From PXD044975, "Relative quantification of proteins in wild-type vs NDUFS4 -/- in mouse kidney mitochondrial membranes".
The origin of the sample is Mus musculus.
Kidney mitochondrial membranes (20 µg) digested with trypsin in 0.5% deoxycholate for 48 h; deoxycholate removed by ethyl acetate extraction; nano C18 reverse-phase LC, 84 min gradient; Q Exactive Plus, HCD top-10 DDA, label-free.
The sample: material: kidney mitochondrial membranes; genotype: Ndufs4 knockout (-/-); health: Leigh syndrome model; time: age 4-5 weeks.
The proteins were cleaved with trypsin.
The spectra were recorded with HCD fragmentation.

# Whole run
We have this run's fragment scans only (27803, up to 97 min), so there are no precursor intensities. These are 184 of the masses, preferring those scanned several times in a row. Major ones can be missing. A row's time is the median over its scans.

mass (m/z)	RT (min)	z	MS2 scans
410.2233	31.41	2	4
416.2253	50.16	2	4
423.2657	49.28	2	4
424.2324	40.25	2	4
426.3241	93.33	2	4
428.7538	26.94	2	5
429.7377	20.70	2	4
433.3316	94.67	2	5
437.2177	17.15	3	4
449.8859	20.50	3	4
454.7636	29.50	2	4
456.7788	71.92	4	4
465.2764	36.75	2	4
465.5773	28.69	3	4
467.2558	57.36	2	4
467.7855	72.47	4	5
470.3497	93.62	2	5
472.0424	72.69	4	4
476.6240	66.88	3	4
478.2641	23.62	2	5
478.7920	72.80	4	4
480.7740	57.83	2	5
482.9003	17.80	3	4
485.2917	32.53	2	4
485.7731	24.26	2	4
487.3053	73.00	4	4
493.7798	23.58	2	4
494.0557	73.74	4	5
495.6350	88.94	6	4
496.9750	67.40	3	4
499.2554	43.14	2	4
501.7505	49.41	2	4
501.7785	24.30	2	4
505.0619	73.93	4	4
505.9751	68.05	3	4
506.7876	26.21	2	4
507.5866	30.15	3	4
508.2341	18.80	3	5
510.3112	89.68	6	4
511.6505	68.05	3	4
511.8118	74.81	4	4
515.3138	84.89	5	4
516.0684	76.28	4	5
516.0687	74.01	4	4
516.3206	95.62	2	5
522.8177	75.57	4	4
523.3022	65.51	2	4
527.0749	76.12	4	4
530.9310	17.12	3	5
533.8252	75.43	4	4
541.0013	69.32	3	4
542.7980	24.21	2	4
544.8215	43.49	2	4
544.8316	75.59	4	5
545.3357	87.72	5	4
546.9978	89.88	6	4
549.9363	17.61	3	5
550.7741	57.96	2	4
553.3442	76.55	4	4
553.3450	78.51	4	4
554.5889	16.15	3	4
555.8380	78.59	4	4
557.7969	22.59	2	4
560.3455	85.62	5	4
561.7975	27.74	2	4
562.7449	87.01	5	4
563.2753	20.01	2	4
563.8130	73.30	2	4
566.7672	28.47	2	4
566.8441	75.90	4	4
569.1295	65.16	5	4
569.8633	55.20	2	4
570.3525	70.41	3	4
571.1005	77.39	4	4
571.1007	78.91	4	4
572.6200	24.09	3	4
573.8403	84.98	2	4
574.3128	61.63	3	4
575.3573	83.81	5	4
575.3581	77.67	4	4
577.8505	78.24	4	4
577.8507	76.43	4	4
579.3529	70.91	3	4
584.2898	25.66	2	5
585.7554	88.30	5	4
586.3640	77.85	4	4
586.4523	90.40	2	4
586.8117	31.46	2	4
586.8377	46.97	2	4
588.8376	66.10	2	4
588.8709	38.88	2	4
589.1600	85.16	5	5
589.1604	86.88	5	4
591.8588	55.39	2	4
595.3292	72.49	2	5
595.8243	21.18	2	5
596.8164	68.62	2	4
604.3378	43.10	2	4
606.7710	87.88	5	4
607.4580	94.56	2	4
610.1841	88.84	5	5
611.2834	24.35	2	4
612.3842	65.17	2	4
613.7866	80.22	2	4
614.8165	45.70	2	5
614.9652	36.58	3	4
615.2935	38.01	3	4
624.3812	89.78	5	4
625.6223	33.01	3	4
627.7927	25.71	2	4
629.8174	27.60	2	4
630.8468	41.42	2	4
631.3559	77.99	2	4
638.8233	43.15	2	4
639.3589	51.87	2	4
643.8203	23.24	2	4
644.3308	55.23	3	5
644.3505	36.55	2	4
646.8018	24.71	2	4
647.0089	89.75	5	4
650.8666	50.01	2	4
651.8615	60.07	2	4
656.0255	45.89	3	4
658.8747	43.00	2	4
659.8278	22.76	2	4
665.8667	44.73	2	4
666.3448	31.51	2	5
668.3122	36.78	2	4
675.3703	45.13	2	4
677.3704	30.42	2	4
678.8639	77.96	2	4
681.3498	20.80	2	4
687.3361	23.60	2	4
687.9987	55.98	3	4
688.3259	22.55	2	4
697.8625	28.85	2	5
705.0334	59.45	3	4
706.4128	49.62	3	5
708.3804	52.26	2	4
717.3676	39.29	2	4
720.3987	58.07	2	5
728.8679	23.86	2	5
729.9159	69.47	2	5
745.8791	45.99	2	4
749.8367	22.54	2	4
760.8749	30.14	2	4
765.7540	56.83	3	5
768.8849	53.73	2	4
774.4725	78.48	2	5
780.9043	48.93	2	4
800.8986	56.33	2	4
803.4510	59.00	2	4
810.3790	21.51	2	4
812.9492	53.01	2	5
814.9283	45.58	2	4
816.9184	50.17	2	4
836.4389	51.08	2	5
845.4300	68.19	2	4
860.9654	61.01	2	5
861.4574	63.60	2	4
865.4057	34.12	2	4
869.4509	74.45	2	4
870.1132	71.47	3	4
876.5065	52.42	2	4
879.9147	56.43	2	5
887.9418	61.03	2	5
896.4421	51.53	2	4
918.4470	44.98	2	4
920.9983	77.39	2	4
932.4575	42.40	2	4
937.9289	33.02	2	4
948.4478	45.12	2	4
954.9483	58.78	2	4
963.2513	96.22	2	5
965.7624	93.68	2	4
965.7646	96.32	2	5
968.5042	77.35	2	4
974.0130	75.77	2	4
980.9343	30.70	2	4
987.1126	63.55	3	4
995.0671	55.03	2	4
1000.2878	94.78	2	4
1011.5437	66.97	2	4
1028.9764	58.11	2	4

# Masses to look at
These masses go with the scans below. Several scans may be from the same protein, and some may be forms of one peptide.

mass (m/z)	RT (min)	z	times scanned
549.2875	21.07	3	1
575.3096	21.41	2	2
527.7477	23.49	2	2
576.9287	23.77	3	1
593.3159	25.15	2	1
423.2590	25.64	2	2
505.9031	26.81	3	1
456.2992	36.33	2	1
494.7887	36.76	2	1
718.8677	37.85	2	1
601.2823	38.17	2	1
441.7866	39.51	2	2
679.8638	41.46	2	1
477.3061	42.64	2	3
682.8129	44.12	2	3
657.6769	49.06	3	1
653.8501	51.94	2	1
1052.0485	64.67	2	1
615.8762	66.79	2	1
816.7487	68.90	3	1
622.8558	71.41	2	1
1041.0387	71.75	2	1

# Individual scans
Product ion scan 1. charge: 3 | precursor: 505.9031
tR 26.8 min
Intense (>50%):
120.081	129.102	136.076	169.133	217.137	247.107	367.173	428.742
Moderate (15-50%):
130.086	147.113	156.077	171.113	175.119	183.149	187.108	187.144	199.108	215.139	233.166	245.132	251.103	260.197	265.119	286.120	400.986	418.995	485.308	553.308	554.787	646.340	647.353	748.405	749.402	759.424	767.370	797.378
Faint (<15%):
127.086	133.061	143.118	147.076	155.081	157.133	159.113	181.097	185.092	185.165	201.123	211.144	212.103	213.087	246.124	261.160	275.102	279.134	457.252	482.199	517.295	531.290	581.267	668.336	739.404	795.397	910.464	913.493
Peak annotations: 147.113 = y1+ +K, 553.308 = y4+ +SYR, 668.336 = y5+ +D, 797.378 = y6+ +E, 910.464 = y7+ +I, 554.787 = y9++ +PT, 129.102 = y1-H2O+, 130.086 = y1-NH3+, 275.102 = b2-H2O+, 265.119 = a2+, 136.076 = imm(Y)
Peptide: EYDPTIEDSYRK - 95%

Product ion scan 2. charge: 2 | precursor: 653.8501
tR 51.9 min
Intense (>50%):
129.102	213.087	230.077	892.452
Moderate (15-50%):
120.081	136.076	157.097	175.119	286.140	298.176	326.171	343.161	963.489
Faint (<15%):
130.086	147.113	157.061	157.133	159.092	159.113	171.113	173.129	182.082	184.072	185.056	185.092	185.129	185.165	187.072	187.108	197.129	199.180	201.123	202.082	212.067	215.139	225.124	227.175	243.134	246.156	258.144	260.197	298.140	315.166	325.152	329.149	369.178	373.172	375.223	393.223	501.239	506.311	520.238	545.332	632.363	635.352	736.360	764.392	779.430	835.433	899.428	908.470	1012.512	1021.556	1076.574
Peak annotations: 147.113 = y1+ +K, 260.197 = y2+ +I, 375.223 = y3+ +D, 545.332 = y5+ +GL, 632.363 = y6+ +S, 779.430 = y7+ +F, 908.470 = y8+ +E, 1021.556 = y9+ +L, 157.097 = b2+ +GV, 286.140 = b3+ +E, 130.086 = y1-NH3+, 129.102 = a2+, 258.144 = a3+, 373.172 = SGLD internal, 120.081 = imm(F)
Peptide: GVELEFSGLDIK - 99%

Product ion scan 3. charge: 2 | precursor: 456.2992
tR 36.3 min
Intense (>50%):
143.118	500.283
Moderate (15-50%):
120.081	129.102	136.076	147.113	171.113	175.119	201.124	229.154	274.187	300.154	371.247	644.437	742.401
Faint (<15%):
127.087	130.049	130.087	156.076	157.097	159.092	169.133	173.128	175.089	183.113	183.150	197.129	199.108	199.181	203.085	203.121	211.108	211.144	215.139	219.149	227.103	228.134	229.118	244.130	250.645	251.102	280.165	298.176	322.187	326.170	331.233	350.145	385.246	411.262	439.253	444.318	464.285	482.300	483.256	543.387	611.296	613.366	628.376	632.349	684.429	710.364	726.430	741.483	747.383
Peak annotations: 147.113 = y1+ +K, 331.233 = y3+ +AI, 444.318 = y4+ +L, 543.387 = y5+ +V, 644.437 = y6+ +T, 741.483 = y7+ +P, 371.247 = y7++, 171.113 = b2+ +AV, 129.102 = y1-H2O+, 130.087 = y1-NH3+, 143.118 = a2+, 280.165 = VPT-H2O internal, 298.176 = VPT internal, 385.246 = TVLA internal, 411.262 = PTVL internal, 482.300 = PTVLA internal
Peptide: AVPTVLAIK - 99%

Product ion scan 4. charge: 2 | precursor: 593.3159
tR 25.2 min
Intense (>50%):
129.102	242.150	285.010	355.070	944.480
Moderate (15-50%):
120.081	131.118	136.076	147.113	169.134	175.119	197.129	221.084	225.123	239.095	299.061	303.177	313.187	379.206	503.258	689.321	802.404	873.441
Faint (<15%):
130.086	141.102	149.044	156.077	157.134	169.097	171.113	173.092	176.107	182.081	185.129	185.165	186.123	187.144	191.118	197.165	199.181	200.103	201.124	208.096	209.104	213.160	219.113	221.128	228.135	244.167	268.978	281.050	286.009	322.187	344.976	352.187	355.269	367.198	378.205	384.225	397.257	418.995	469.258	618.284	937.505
Peak annotations: 175.119 = y1+ +R, 303.177 = y2+ +Q, 503.258 = y4+ +AE, 618.284 = y5+ +D, 689.321 = y6+ +A, 802.404 = y7+ +I, 873.441 = y8+ +A, 944.480 = y9+ +A, 242.150 = b2+ +LQ, 313.187 = b3+ +A, 384.225 = b4+ +A, 225.123 = b2-NH3+, 367.198 = b4-NH3+
Peptide: LQAAIADAEQR - 99%

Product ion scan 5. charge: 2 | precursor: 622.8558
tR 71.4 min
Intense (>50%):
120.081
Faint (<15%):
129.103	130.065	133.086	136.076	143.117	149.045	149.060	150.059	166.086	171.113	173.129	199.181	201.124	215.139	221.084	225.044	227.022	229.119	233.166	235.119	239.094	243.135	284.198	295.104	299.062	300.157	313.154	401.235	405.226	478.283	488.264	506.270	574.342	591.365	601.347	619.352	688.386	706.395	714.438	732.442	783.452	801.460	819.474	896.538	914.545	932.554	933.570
Peak annotations: 166.086 = y1+ +F, 313.154 = y2+ +F, 171.113 = b2+ +LG, 405.226 = b4+ +PH, 506.270 = b5+ +T, 619.352 = b6+ +I, 732.442 = b7+ +L, 819.474 = b8+ +S, 932.554 = b9+ +L, 488.264 = b5-H2O+, 601.347 = b6-H2O+, 714.438 = b7-H2O+, 801.460 = b8-H2O+, 401.235 = b8-H2O++, 914.545 = b9-H2O+, 143.117 = a2+, 591.365 = a6+, 173.129 = LS-CO internal, 201.124 = LS internal, 215.139 = TI internal, 235.119 = PH internal, 120.081 = imm(F)
Peptide: LGPHTILSLFF - 99%

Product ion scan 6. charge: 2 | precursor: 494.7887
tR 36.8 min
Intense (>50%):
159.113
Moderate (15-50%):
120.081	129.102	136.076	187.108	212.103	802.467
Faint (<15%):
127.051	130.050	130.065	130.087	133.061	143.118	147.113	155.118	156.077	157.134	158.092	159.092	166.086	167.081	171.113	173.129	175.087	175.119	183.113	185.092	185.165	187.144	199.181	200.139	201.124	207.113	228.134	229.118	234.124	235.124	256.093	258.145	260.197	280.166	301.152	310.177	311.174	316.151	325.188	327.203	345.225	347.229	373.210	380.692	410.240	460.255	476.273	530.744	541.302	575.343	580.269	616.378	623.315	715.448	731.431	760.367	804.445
Peak annotations: 147.113 = y1+ +K, 260.197 = y2+ +L, 347.229 = y3+ +S, 476.273 = y4+ +E, 575.343 = y5+ +V, 731.431 = y7+ +GV, 802.467 = y8+ +A, 187.108 = b2+ +SV, 258.145 = b3+ +A, 129.102 = y1-H2O+, 130.087 = y1-NH3+, 159.113 = a2+, 228.134 = VAG internal, 316.151 = VES internal, 327.203 = VAGV internal
Peptide: SVAGVVESLK - 99%

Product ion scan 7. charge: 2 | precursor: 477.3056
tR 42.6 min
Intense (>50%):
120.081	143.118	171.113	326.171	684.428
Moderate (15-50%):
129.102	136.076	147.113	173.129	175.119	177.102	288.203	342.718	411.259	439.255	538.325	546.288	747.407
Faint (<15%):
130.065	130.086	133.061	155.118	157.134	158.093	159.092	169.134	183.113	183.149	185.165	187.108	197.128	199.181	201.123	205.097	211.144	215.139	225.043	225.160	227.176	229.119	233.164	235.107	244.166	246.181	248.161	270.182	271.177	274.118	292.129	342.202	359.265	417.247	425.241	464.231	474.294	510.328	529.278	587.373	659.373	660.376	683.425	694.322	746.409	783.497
Peak annotations: 147.113 = y1+ +K, 246.181 = y2+ +V, 359.265 = y3+ +L, 474.294 = y4+ +D, 587.373 = y5+ +L, 684.428 = y6+ +P, 342.718 = y6++, 783.497 = y7+ +V, 171.113 = b2+ +AV, 270.182 = b3+ +V, 129.102 = y1-H2O+, 130.086 = y1-NH3+, 143.118 = a2+, 326.171 = PLD internal, 342.202 = LDL internal, 425.241 = VPLD internal, 439.255 = PLDL internal, 538.325 = PLDLV internal
Peptide: AVVPLDLVK - 99%

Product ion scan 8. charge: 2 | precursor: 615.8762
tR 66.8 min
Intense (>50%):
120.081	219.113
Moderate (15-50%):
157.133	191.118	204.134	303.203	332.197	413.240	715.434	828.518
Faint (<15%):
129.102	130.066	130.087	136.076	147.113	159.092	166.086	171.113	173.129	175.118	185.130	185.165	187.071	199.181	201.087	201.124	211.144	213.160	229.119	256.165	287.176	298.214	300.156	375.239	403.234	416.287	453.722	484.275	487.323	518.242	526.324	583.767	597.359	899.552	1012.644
Peak annotations: 147.113 = y1+ +K, 204.134 = y2+ +G, 303.203 = y3+ +V, 416.287 = y4+ +L, 487.323 = y5+ +A, 715.434 = y7+ +VE, 828.518 = y8+ +I, 899.552 = y9+ +A, 1012.644 = y10+ +L, 219.113 = b2+ +FA, 332.197 = b3+ +L, 403.234 = b4+ +A, 129.102 = y1-H2O+, 130.087 = y1-NH3+, 191.118 = a2+, 375.239 = a4+, 157.133 = AL-CO internal, 185.130 = AL internal, 185.165 = IV-CO internal, 201.087 = EA internal, 201.124 = VE-CO internal, 213.160 = IV internal, 229.119 = VE internal, 256.165 = ALA internal, 298.214 = LAI internal, 300.156 = VEA internal, 413.240 = AIVE internal, 120.081 = imm(F)
Peptide: FALAIVEALVGK - 99%

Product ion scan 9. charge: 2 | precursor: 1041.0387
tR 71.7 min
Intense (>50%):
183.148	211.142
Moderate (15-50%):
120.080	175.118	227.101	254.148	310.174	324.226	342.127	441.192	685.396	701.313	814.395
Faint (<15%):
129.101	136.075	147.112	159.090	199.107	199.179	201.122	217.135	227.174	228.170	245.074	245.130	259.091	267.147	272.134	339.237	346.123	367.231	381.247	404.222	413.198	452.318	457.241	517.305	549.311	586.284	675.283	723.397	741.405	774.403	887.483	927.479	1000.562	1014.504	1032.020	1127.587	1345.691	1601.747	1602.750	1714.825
Peak annotations: 147.112 = y1+ +K, 310.174 = y2+ +Y, 457.241 = y3+ +F, 586.284 = y4+ +E, 701.313 = y5+ +D, 814.395 = y6+ +L, 927.479 = y7+ +L, 1014.504 = y8+ +S, 1127.587 = y9+ +L, 1601.747 = y13+, 1714.825 = y14+ +L, 254.148 = b3+ +GVP, 367.231 = b4+ +I, 129.101 = a2+, 339.237 = a4+, 1032.020 = p-H2O++, 324.226 = PIL internal, 346.123 = SEE internal, 120.080 = imm(F), 136.075 = imm(Y), 1602.750 = y13+ iso1
Peptide: GVPILSEEELSLLDEFYK - 99%

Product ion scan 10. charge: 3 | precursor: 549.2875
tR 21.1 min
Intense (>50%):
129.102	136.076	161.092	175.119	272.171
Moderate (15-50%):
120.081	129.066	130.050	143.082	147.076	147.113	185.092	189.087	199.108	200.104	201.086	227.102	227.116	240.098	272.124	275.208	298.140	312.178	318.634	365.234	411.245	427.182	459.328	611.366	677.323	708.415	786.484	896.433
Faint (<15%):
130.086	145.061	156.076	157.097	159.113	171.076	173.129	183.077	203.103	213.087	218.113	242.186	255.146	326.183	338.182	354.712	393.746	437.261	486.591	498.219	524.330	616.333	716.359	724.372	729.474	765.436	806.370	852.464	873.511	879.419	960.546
Peak annotations: 147.113 = y1+ +K, 275.208 = y2+ +K, 459.328 = y4+ +AL, 365.234 = y8++, 786.484 = y9+ +G, 393.746 = y9++, 873.511 = y10+ +S, 437.261 = y10++, 960.546 = y11+ +S, 616.333 = y14++ +AEA, 486.591 = y16+++ +PE, 189.087 = b2+ +TS, 129.102 = y1-H2O+, 130.086 = y1-NH3+, 171.076 = b2-H2O+, 161.092 = a2+, 272.124 = AEA internal, 298.140 = PEA internal, 427.182 = PEAE internal, 498.219 = PEAEA internal
Peptide: TSPEAEASSGGGGVALKK - 90%

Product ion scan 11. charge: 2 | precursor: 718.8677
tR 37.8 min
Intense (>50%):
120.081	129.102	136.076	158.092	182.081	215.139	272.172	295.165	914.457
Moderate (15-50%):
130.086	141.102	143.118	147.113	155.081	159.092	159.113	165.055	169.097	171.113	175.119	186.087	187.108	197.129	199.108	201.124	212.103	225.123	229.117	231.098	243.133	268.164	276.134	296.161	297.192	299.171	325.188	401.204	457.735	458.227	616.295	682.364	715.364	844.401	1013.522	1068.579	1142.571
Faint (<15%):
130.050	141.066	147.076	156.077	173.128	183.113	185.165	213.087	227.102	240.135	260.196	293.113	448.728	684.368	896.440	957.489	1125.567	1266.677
Peak annotations: 182.081 = y1+ +Y, 295.165 = y2+ +L, 186.087 = b2+ +NA, 299.171 = b3+ +L, 684.368 = b6+ +KQE, 914.457 = b8+ +TE, 457.735 = b8++, 1013.522 = b9+ +V, 1142.571 = b10+ +E, 896.440 = b8-H2O+, 448.728 = b8-H2O++, 158.092 = a2+, 136.076 = imm(Y)
Peptide: NALKQETEVELY - 99%

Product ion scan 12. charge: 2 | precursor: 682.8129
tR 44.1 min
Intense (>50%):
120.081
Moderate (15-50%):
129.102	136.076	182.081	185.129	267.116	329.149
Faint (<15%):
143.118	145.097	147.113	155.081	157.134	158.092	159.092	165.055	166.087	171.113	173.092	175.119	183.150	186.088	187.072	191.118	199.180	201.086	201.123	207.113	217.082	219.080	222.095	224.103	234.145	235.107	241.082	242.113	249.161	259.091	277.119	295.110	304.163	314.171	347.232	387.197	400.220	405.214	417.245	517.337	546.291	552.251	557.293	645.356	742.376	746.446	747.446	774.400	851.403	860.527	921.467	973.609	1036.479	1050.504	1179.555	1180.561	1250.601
Peak annotations: 182.081 = y1+ +Y, 329.149 = y2+ +F, 295.110 = b2+ +MY, 552.251 = b4+ +KE, 851.403 = b7+ +EGL, 1036.479 = b9+ +NA, 267.116 = a2+, 143.118 = GL-CO internal, 158.092 = NA-CO internal, 171.113 = GL internal, 186.088 = NA internal, 187.072 = EG internal, 241.082 = EE-H2O internal, 259.091 = EE internal, 120.081 = imm(F), 136.076 = imm(Y)
Peptide: MYKEEGLNAFY - 65%

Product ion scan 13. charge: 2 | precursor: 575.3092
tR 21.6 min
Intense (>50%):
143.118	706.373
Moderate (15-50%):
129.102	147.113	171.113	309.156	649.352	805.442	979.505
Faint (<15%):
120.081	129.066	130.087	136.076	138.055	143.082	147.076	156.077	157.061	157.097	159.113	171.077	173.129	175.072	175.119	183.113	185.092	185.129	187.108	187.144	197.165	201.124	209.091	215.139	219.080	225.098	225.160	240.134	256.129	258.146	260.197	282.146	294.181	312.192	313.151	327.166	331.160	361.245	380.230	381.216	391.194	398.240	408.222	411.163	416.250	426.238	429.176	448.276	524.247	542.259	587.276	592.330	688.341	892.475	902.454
Peak annotations: 147.113 = y1+ +K, 260.197 = y2+ +I, 361.245 = y3+ +T, 448.276 = y4+ +S, 592.330 = y6+ +GS, 649.352 = y7+ +G, 706.373 = y8+ +G, 805.442 = y9+ +V, 892.475 = y10+ +S, 979.505 = y11+ +S, 171.113 = b2+ +GL, 258.146 = b3+ +S, 129.102 = y1-H2O+, 130.087 = y1-NH3+, 240.134 = b3-H2O+, 327.166 = b4-H2O+, 426.238 = b5-H2O+, 143.118 = a2+, 147.076 = SS-CO internal, 157.061 = SS-H2O internal, 157.097 = VG internal, 159.113 = SV-CO internal, 173.129 = LS-CO internal, 175.072 = SS internal, 183.113 = LS-H2O internal, 187.108 = SV internal, 187.144 = TI-CO internal, 201.124 = LS internal, 215.139 = TI internal, 331.160 = SSVG internal
Peptide: GLSSVGGGSSTIK - 99%

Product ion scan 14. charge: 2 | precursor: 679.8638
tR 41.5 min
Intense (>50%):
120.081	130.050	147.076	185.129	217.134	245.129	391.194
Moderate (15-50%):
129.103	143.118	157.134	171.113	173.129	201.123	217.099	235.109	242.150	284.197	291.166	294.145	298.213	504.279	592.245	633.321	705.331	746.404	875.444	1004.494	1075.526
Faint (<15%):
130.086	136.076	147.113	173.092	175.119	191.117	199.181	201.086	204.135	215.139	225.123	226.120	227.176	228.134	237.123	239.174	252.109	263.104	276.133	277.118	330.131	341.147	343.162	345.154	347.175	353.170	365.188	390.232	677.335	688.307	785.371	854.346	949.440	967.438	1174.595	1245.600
Peak annotations: 147.113 = y1+ +K, 204.135 = y2+ +G, 291.166 = y3+ +S, 390.232 = y4+ +V, 504.279 = y5+ +N, 633.321 = y6+ +E, 746.404 = y7+ +L, 875.444 = y8+ +E, 1004.494 = y9+ +E, 1075.526 = y10+ +A, 1174.595 = y11+ +V, 185.129 = b2+ +LA, 284.197 = b3+ +V, 129.103 = y1-H2O+, 130.086 = y1-NH3+, 157.134 = a2+, 242.150 = AVA internal, 330.131 = AEE internal, 343.162 = ENV internal
Peptide: LAVAEELENVSGK - 99%

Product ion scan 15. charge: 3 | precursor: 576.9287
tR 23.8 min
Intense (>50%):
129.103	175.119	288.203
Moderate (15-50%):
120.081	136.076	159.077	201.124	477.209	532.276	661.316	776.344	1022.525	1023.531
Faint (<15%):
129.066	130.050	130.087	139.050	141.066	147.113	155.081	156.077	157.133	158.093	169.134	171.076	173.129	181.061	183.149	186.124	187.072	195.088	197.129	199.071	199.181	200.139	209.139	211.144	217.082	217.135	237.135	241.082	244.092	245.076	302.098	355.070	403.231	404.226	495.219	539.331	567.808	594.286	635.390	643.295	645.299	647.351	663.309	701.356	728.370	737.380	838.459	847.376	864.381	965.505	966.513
Peak annotations: 175.119 = y1+ +R, 288.203 = y2+ +I, 403.231 = y3+ +D, 532.276 = y4+ +E, 661.316 = y5+ +E, 776.344 = y6+ +D, 847.376 = y7+ +A, 495.219 = b4+, 594.286 = b5+ +V, 158.093 = y1-NH3+, 241.082 = b2-H2O+, 477.209 = b4-H2O+, 663.309 = b6-H2O+, 864.381 = b8-H2O+
Peptide: EEVHVSSNADEEDIR - 99%

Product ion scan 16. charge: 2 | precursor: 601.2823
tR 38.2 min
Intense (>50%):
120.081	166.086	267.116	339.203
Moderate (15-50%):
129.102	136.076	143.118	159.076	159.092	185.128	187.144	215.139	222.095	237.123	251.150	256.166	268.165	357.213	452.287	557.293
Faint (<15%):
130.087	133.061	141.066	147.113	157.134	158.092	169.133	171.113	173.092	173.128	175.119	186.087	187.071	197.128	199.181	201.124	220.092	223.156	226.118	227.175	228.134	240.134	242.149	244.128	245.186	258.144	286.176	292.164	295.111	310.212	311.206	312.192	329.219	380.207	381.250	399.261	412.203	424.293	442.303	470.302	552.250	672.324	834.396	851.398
Peak annotations: 166.086 = y1+ +F, 237.123 = y2+ +A, 295.111 = b2+ +MY, 552.250 = b4+ +KE, 851.398 = b7+ +EGL, 267.116 = a2+, 120.081 = imm(F), 136.076 = imm(Y)
Peptide: MYKEEGLNAF - 70%

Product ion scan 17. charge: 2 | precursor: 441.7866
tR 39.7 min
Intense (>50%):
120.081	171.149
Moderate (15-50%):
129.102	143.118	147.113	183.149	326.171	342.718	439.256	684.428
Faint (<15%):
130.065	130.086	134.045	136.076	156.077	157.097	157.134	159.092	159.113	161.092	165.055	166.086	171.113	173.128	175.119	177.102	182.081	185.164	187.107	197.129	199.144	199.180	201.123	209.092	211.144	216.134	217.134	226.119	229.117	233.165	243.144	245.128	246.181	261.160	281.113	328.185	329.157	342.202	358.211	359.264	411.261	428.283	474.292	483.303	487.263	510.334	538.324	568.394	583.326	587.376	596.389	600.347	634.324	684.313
Against scan 7, the neutral mass is about 71.04 Da lighter. The peaks in common include that scan's y1+, y2+, y3+, y4+, y5+, y6+ and y6++. Shifted by that mass: scan 7's b3+ to 199.144 (b2+ here).
Peak annotations: 147.113 = y1+ +K, 246.181 = y2+ +V, 359.264 = y3+ +L, 474.292 = y4+ +D, 587.376 = y5+ +L, 684.428 = y6+ +P, 342.718 = y6++, 199.144 = b2+ +VV, 129.102 = y1-H2O+, 130.086 = y1-NH3+, 171.149 = a2+, 326.171 = PLD internal, 328.185 = DLV internal, 342.202 = LDL internal, 439.256 = PLDL internal, 538.324 = PLDLV internal
Peptide: VVPLDLVK - 99%

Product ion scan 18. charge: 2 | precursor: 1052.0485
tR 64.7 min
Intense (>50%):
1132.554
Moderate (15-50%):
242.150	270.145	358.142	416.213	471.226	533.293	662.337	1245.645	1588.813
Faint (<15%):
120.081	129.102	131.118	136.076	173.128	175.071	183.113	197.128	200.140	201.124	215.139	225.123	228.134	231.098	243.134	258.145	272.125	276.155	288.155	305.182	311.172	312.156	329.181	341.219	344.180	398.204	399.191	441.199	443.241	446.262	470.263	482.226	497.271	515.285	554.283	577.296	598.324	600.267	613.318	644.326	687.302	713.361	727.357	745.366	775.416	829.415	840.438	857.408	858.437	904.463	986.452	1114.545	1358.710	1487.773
Peak annotations: 276.155 = y2+ +EK, 446.262 = y4+ +GL, 533.293 = y5+ +S, 662.337 = y6+ +E, 775.416 = y7+ +I, 904.463 = y8+ +E, 1132.554 = y10+ +PM, 1245.645 = y11+ +L, 1358.710 = y12+ +L, 1487.773 = y13+ +E, 1588.813 = y14+ +T, 175.071 = b2+ +SS, 288.155 = b3+ +L, 416.213 = b4+ +Q, 515.285 = b5+ +V, 745.366 = b7+ +TE, 129.102 = y1-H2O+, 258.145 = y2-H2O+, 644.326 = y6-H2O+, 1114.545 = y10-H2O+, 270.145 = b3-H2O+, 398.204 = b4-H2O+, 399.191 = b4-NH3+, 497.271 = b5-H2O+, 598.324 = b6-H2O+, 727.357 = b7-H2O+, 840.438 = b8-H2O+, 173.128 = SL-CO internal, 183.113 = SL-H2O internal, 200.140 = QV-CO internal, 201.124 = SL internal, 215.139 = EL-CO internal, 225.123 = EL-H2O internal, 228.134 = QV internal, 231.098 = TE internal, 242.150 = LQ internal, 243.134 = EL internal, 311.172 = SLQ-H2O internal, 329.181 = SLQ internal, 341.219 = LQV internal, 344.180 = TEL internal, 358.142 = PME internal, 471.226 = LPME internal, 600.267 = PMEIE internal, 687.302 = PMEIES internal
Peptide: SSLQVTELLPMEIESGLEK - 99%

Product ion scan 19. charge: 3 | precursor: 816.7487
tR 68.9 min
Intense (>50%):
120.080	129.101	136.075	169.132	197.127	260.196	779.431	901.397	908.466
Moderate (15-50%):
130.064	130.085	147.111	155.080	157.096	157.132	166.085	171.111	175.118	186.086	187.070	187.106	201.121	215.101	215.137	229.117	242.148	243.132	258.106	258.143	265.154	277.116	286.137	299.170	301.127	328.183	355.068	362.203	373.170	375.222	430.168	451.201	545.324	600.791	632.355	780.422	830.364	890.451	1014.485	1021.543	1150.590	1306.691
Relative to scan 2, the neutral mass is about 1141.54 Da heavier. Recurring here: that scan's y1+, y2+, y3+, y5+, y6+, y7+, y8+ and y9+.
Peak annotations: 147.111 = y1+ +K, 260.196 = y2+ +I, 375.222 = y3+ +D, 545.324 = y5+ +GL, 632.355 = y6+ +S, 779.431 = y7+ +F, 908.466 = y8+ +E, 1021.543 = y9+ +L, 1150.590 = y10+ +E, 1306.691 = y12+ +GV, 301.127 = b2+ +YH, 430.168 = b3+ +E, 830.364 = b7+, 901.397 = b8+ +A, 451.201 = b8++, 1014.485 = b9+ +L, 129.101 = y1-H2O+, 130.085 = y1-NH3+, 890.451 = y8-H2O+, 157.096 = GV internal, 171.111 = LG internal, 186.086 = QG internal, 187.070 = GE internal, 197.127 = TL-H2O internal, 201.121 = VE-CO internal, 215.137 = TL internal, 229.117 = VE internal, 242.148 = LQ internal, 243.132 = EL internal, 258.106 = GEA internal, 258.143 = SGL internal, 277.116 = EF internal, 286.137 = GVE internal, 299.170 = LQG internal, 373.170 = SGLD internal, 120.080 = imm(F), 136.075 = imm(Y)
Peptide: YHETLGEALQGVELEFSGLDIK - 99%

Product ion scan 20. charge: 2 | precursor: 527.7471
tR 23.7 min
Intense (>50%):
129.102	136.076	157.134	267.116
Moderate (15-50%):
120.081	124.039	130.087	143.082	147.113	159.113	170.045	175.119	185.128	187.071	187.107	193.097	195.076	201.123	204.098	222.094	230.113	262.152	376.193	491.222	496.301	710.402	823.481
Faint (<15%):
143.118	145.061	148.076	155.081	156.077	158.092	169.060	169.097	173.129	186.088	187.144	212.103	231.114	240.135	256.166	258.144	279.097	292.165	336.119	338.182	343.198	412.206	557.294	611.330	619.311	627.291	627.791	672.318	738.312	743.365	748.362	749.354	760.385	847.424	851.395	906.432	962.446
Peak annotations: 204.098 = y2+ +NA, 760.385 = y7+, 738.312 = b6+, 851.395 = b7+ +L, 186.088 = y2-H2O+, 187.071 = y2-NH3+, 743.365 = y7-NH3+, 906.432 = y8-NH3+, 267.116 = a2+, 136.076 = imm(Y)
Peptide: MYKEEGLNA - 55%

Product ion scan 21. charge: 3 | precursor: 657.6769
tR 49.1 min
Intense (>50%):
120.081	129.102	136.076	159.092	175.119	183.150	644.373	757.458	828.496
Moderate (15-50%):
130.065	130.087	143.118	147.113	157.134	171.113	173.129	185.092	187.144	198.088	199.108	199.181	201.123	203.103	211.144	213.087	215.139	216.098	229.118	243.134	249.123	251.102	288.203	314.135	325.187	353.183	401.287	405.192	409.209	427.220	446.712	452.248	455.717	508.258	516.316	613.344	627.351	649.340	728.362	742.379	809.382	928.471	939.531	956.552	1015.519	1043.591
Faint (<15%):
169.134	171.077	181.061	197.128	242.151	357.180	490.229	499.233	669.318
Peak annotations: 175.119 = y1+ +R, 288.203 = y2+ +I, 401.287 = y3+ +I, 516.316 = y4+ +D, 644.373 = y5+ +Q, 757.458 = y6+ +I, 828.496 = y7+ +A, 956.552 = y8+ +Q, 1043.591 = y9+ +S, 199.108 = b2+ +TP, 314.135 = b3+ +D, 427.220 = b4+ +I, 669.318 = b7+ +GGQ, 627.351 = y5-NH3+, 939.531 = y8-NH3+, 409.209 = b4-H2O+, 809.382 = b9-H2O+, 171.113 = a2+, 357.180 = IQD internal
Peptide: TPDIGGQGTTSQAIQDIIR - 99%

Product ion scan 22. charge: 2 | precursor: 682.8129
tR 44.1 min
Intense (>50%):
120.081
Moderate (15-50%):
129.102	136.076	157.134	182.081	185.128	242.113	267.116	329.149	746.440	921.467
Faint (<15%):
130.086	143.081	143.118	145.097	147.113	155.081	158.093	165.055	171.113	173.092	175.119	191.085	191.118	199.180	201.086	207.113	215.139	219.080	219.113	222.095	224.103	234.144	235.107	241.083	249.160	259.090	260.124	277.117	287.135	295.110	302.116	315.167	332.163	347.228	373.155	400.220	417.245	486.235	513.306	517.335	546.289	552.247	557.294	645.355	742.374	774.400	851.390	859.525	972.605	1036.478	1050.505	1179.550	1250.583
Peak annotations: 182.081 = y1+ +Y, 329.149 = y2+ +F, 295.110 = b2+ +MY, 552.247 = b4+ +KE, 851.390 = b7+ +EGL, 1036.478 = b9+ +NA, 267.116 = a2+, 120.081 = imm(F), 136.076 = imm(Y)
Peptide: MYKEEGLNAFY - 70%

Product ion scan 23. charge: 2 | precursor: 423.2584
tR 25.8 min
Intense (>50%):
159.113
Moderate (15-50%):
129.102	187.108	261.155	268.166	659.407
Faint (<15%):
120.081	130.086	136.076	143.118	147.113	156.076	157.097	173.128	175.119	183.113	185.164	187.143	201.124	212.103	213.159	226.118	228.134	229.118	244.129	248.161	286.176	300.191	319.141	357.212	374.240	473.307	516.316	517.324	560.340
Peak annotations: 147.113 = y1+ +K, 261.155 = y2+ +N, 374.240 = y3+ +L, 473.307 = y4+ +V, 560.340 = y5+ +S, 659.407 = y6+ +V, 187.108 = b2+ +SV, 286.176 = b3+ +V, 129.102 = y1-H2O+, 130.086 = y1-NH3+, 244.129 = y2-NH3+, 357.212 = y3-NH3+, 268.166 = b3-H2O+, 159.113 = a2+, 185.164 = VL-CO internal, 213.159 = VL internal, 228.134 = LN internal, 300.191 = SVL internal
Peptide: SVVSVLNK - 99%

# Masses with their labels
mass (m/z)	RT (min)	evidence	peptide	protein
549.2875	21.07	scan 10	TSPEAEASSGGGGVALKK	Slc7a8
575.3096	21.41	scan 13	GLSSVGGGSSTIK	KRT6B of Homo sapiens (or a close relative), a contaminant
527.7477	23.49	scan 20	MYKEEGLNA (uncertain)	Slc25a3, if the peptide is right
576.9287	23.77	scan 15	EEVHVSSNADEEDIR	Idh3g
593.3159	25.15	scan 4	LQAAIADAEQR	KRT6B of Homo sapiens (or a close relative), a contaminant
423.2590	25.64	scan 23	SVVSVLNK	Slc25a3
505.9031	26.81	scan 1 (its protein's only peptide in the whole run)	EYDPTIEDSYRK	Kras (or a close relative) (rests on one peptide)
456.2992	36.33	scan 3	AVPTVLAIK	Txn2
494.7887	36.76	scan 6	SVAGVVESLK	Idh3g
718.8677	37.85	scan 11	NALKQETEVELY	Rab7a
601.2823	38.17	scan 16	MYKEEGLNAF (uncertain)	Slc25a3, if the peptide is right
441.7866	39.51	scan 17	VVPLDLVK	Slc25a3
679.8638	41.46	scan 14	LAVAEELENVSGK	Rdh13
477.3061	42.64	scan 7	AVVPLDLVK	Slc25a3
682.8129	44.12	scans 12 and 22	MYKEEGLNAFY (uncertain)	Slc25a3, if the peptide is right
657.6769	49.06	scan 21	TPDIGGQGTTSQAIQDIIR	Idh3g
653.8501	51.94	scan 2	GVELEFSGLDIK	Tm9sf3
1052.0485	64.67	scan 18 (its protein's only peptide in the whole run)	SSLQVTELLPMEIESGLEK	Timmdc1 (rests on one peptide)
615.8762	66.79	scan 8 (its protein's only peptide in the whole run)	FALAIVEALVGK	Park7 (rests on one peptide)
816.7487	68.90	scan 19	YHETLGEALQGVELEFSGLDIK	Tm9sf3
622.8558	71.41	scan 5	LGPHTILSLFF	Slc25a35
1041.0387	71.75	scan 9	GVPILSEEELSLLDEFYK	Caprin1

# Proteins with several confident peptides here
- Scans 2 and 19: 2 peptides of Transmembrane 9 superfamily member 3 (Tm9sf3, Q9ET30). These scans cover residues 74-95 of its 587 residues.
- Scans 4 and 13: 2 peptides of Keratin, type II cytoskeletal 6B (KRT6B, P04259, Homo sapiens), a common contaminant. These scans cover residues 405-415 and 538-550 of its 564 residues. 1 of the peptides could also come from a close relative.
- Scans 6, 15 and 21: 3 peptides of Isocitrate dehydrogenase [NAD] subunit gamma 1, mitochondrial (Idh3g, P70404). These scans cover residues 87-101, 181-190 and 363-381 of its 393 residues.
- Scans 7, 17 and 23: 3 peptides of Solute carrier family 25 member 3 (Slc25a3, Q8VEM8). These scans cover residues 77-85 and 281-288 of its 357 residues. Scans 12, 16, 20 and 22 may belong here too.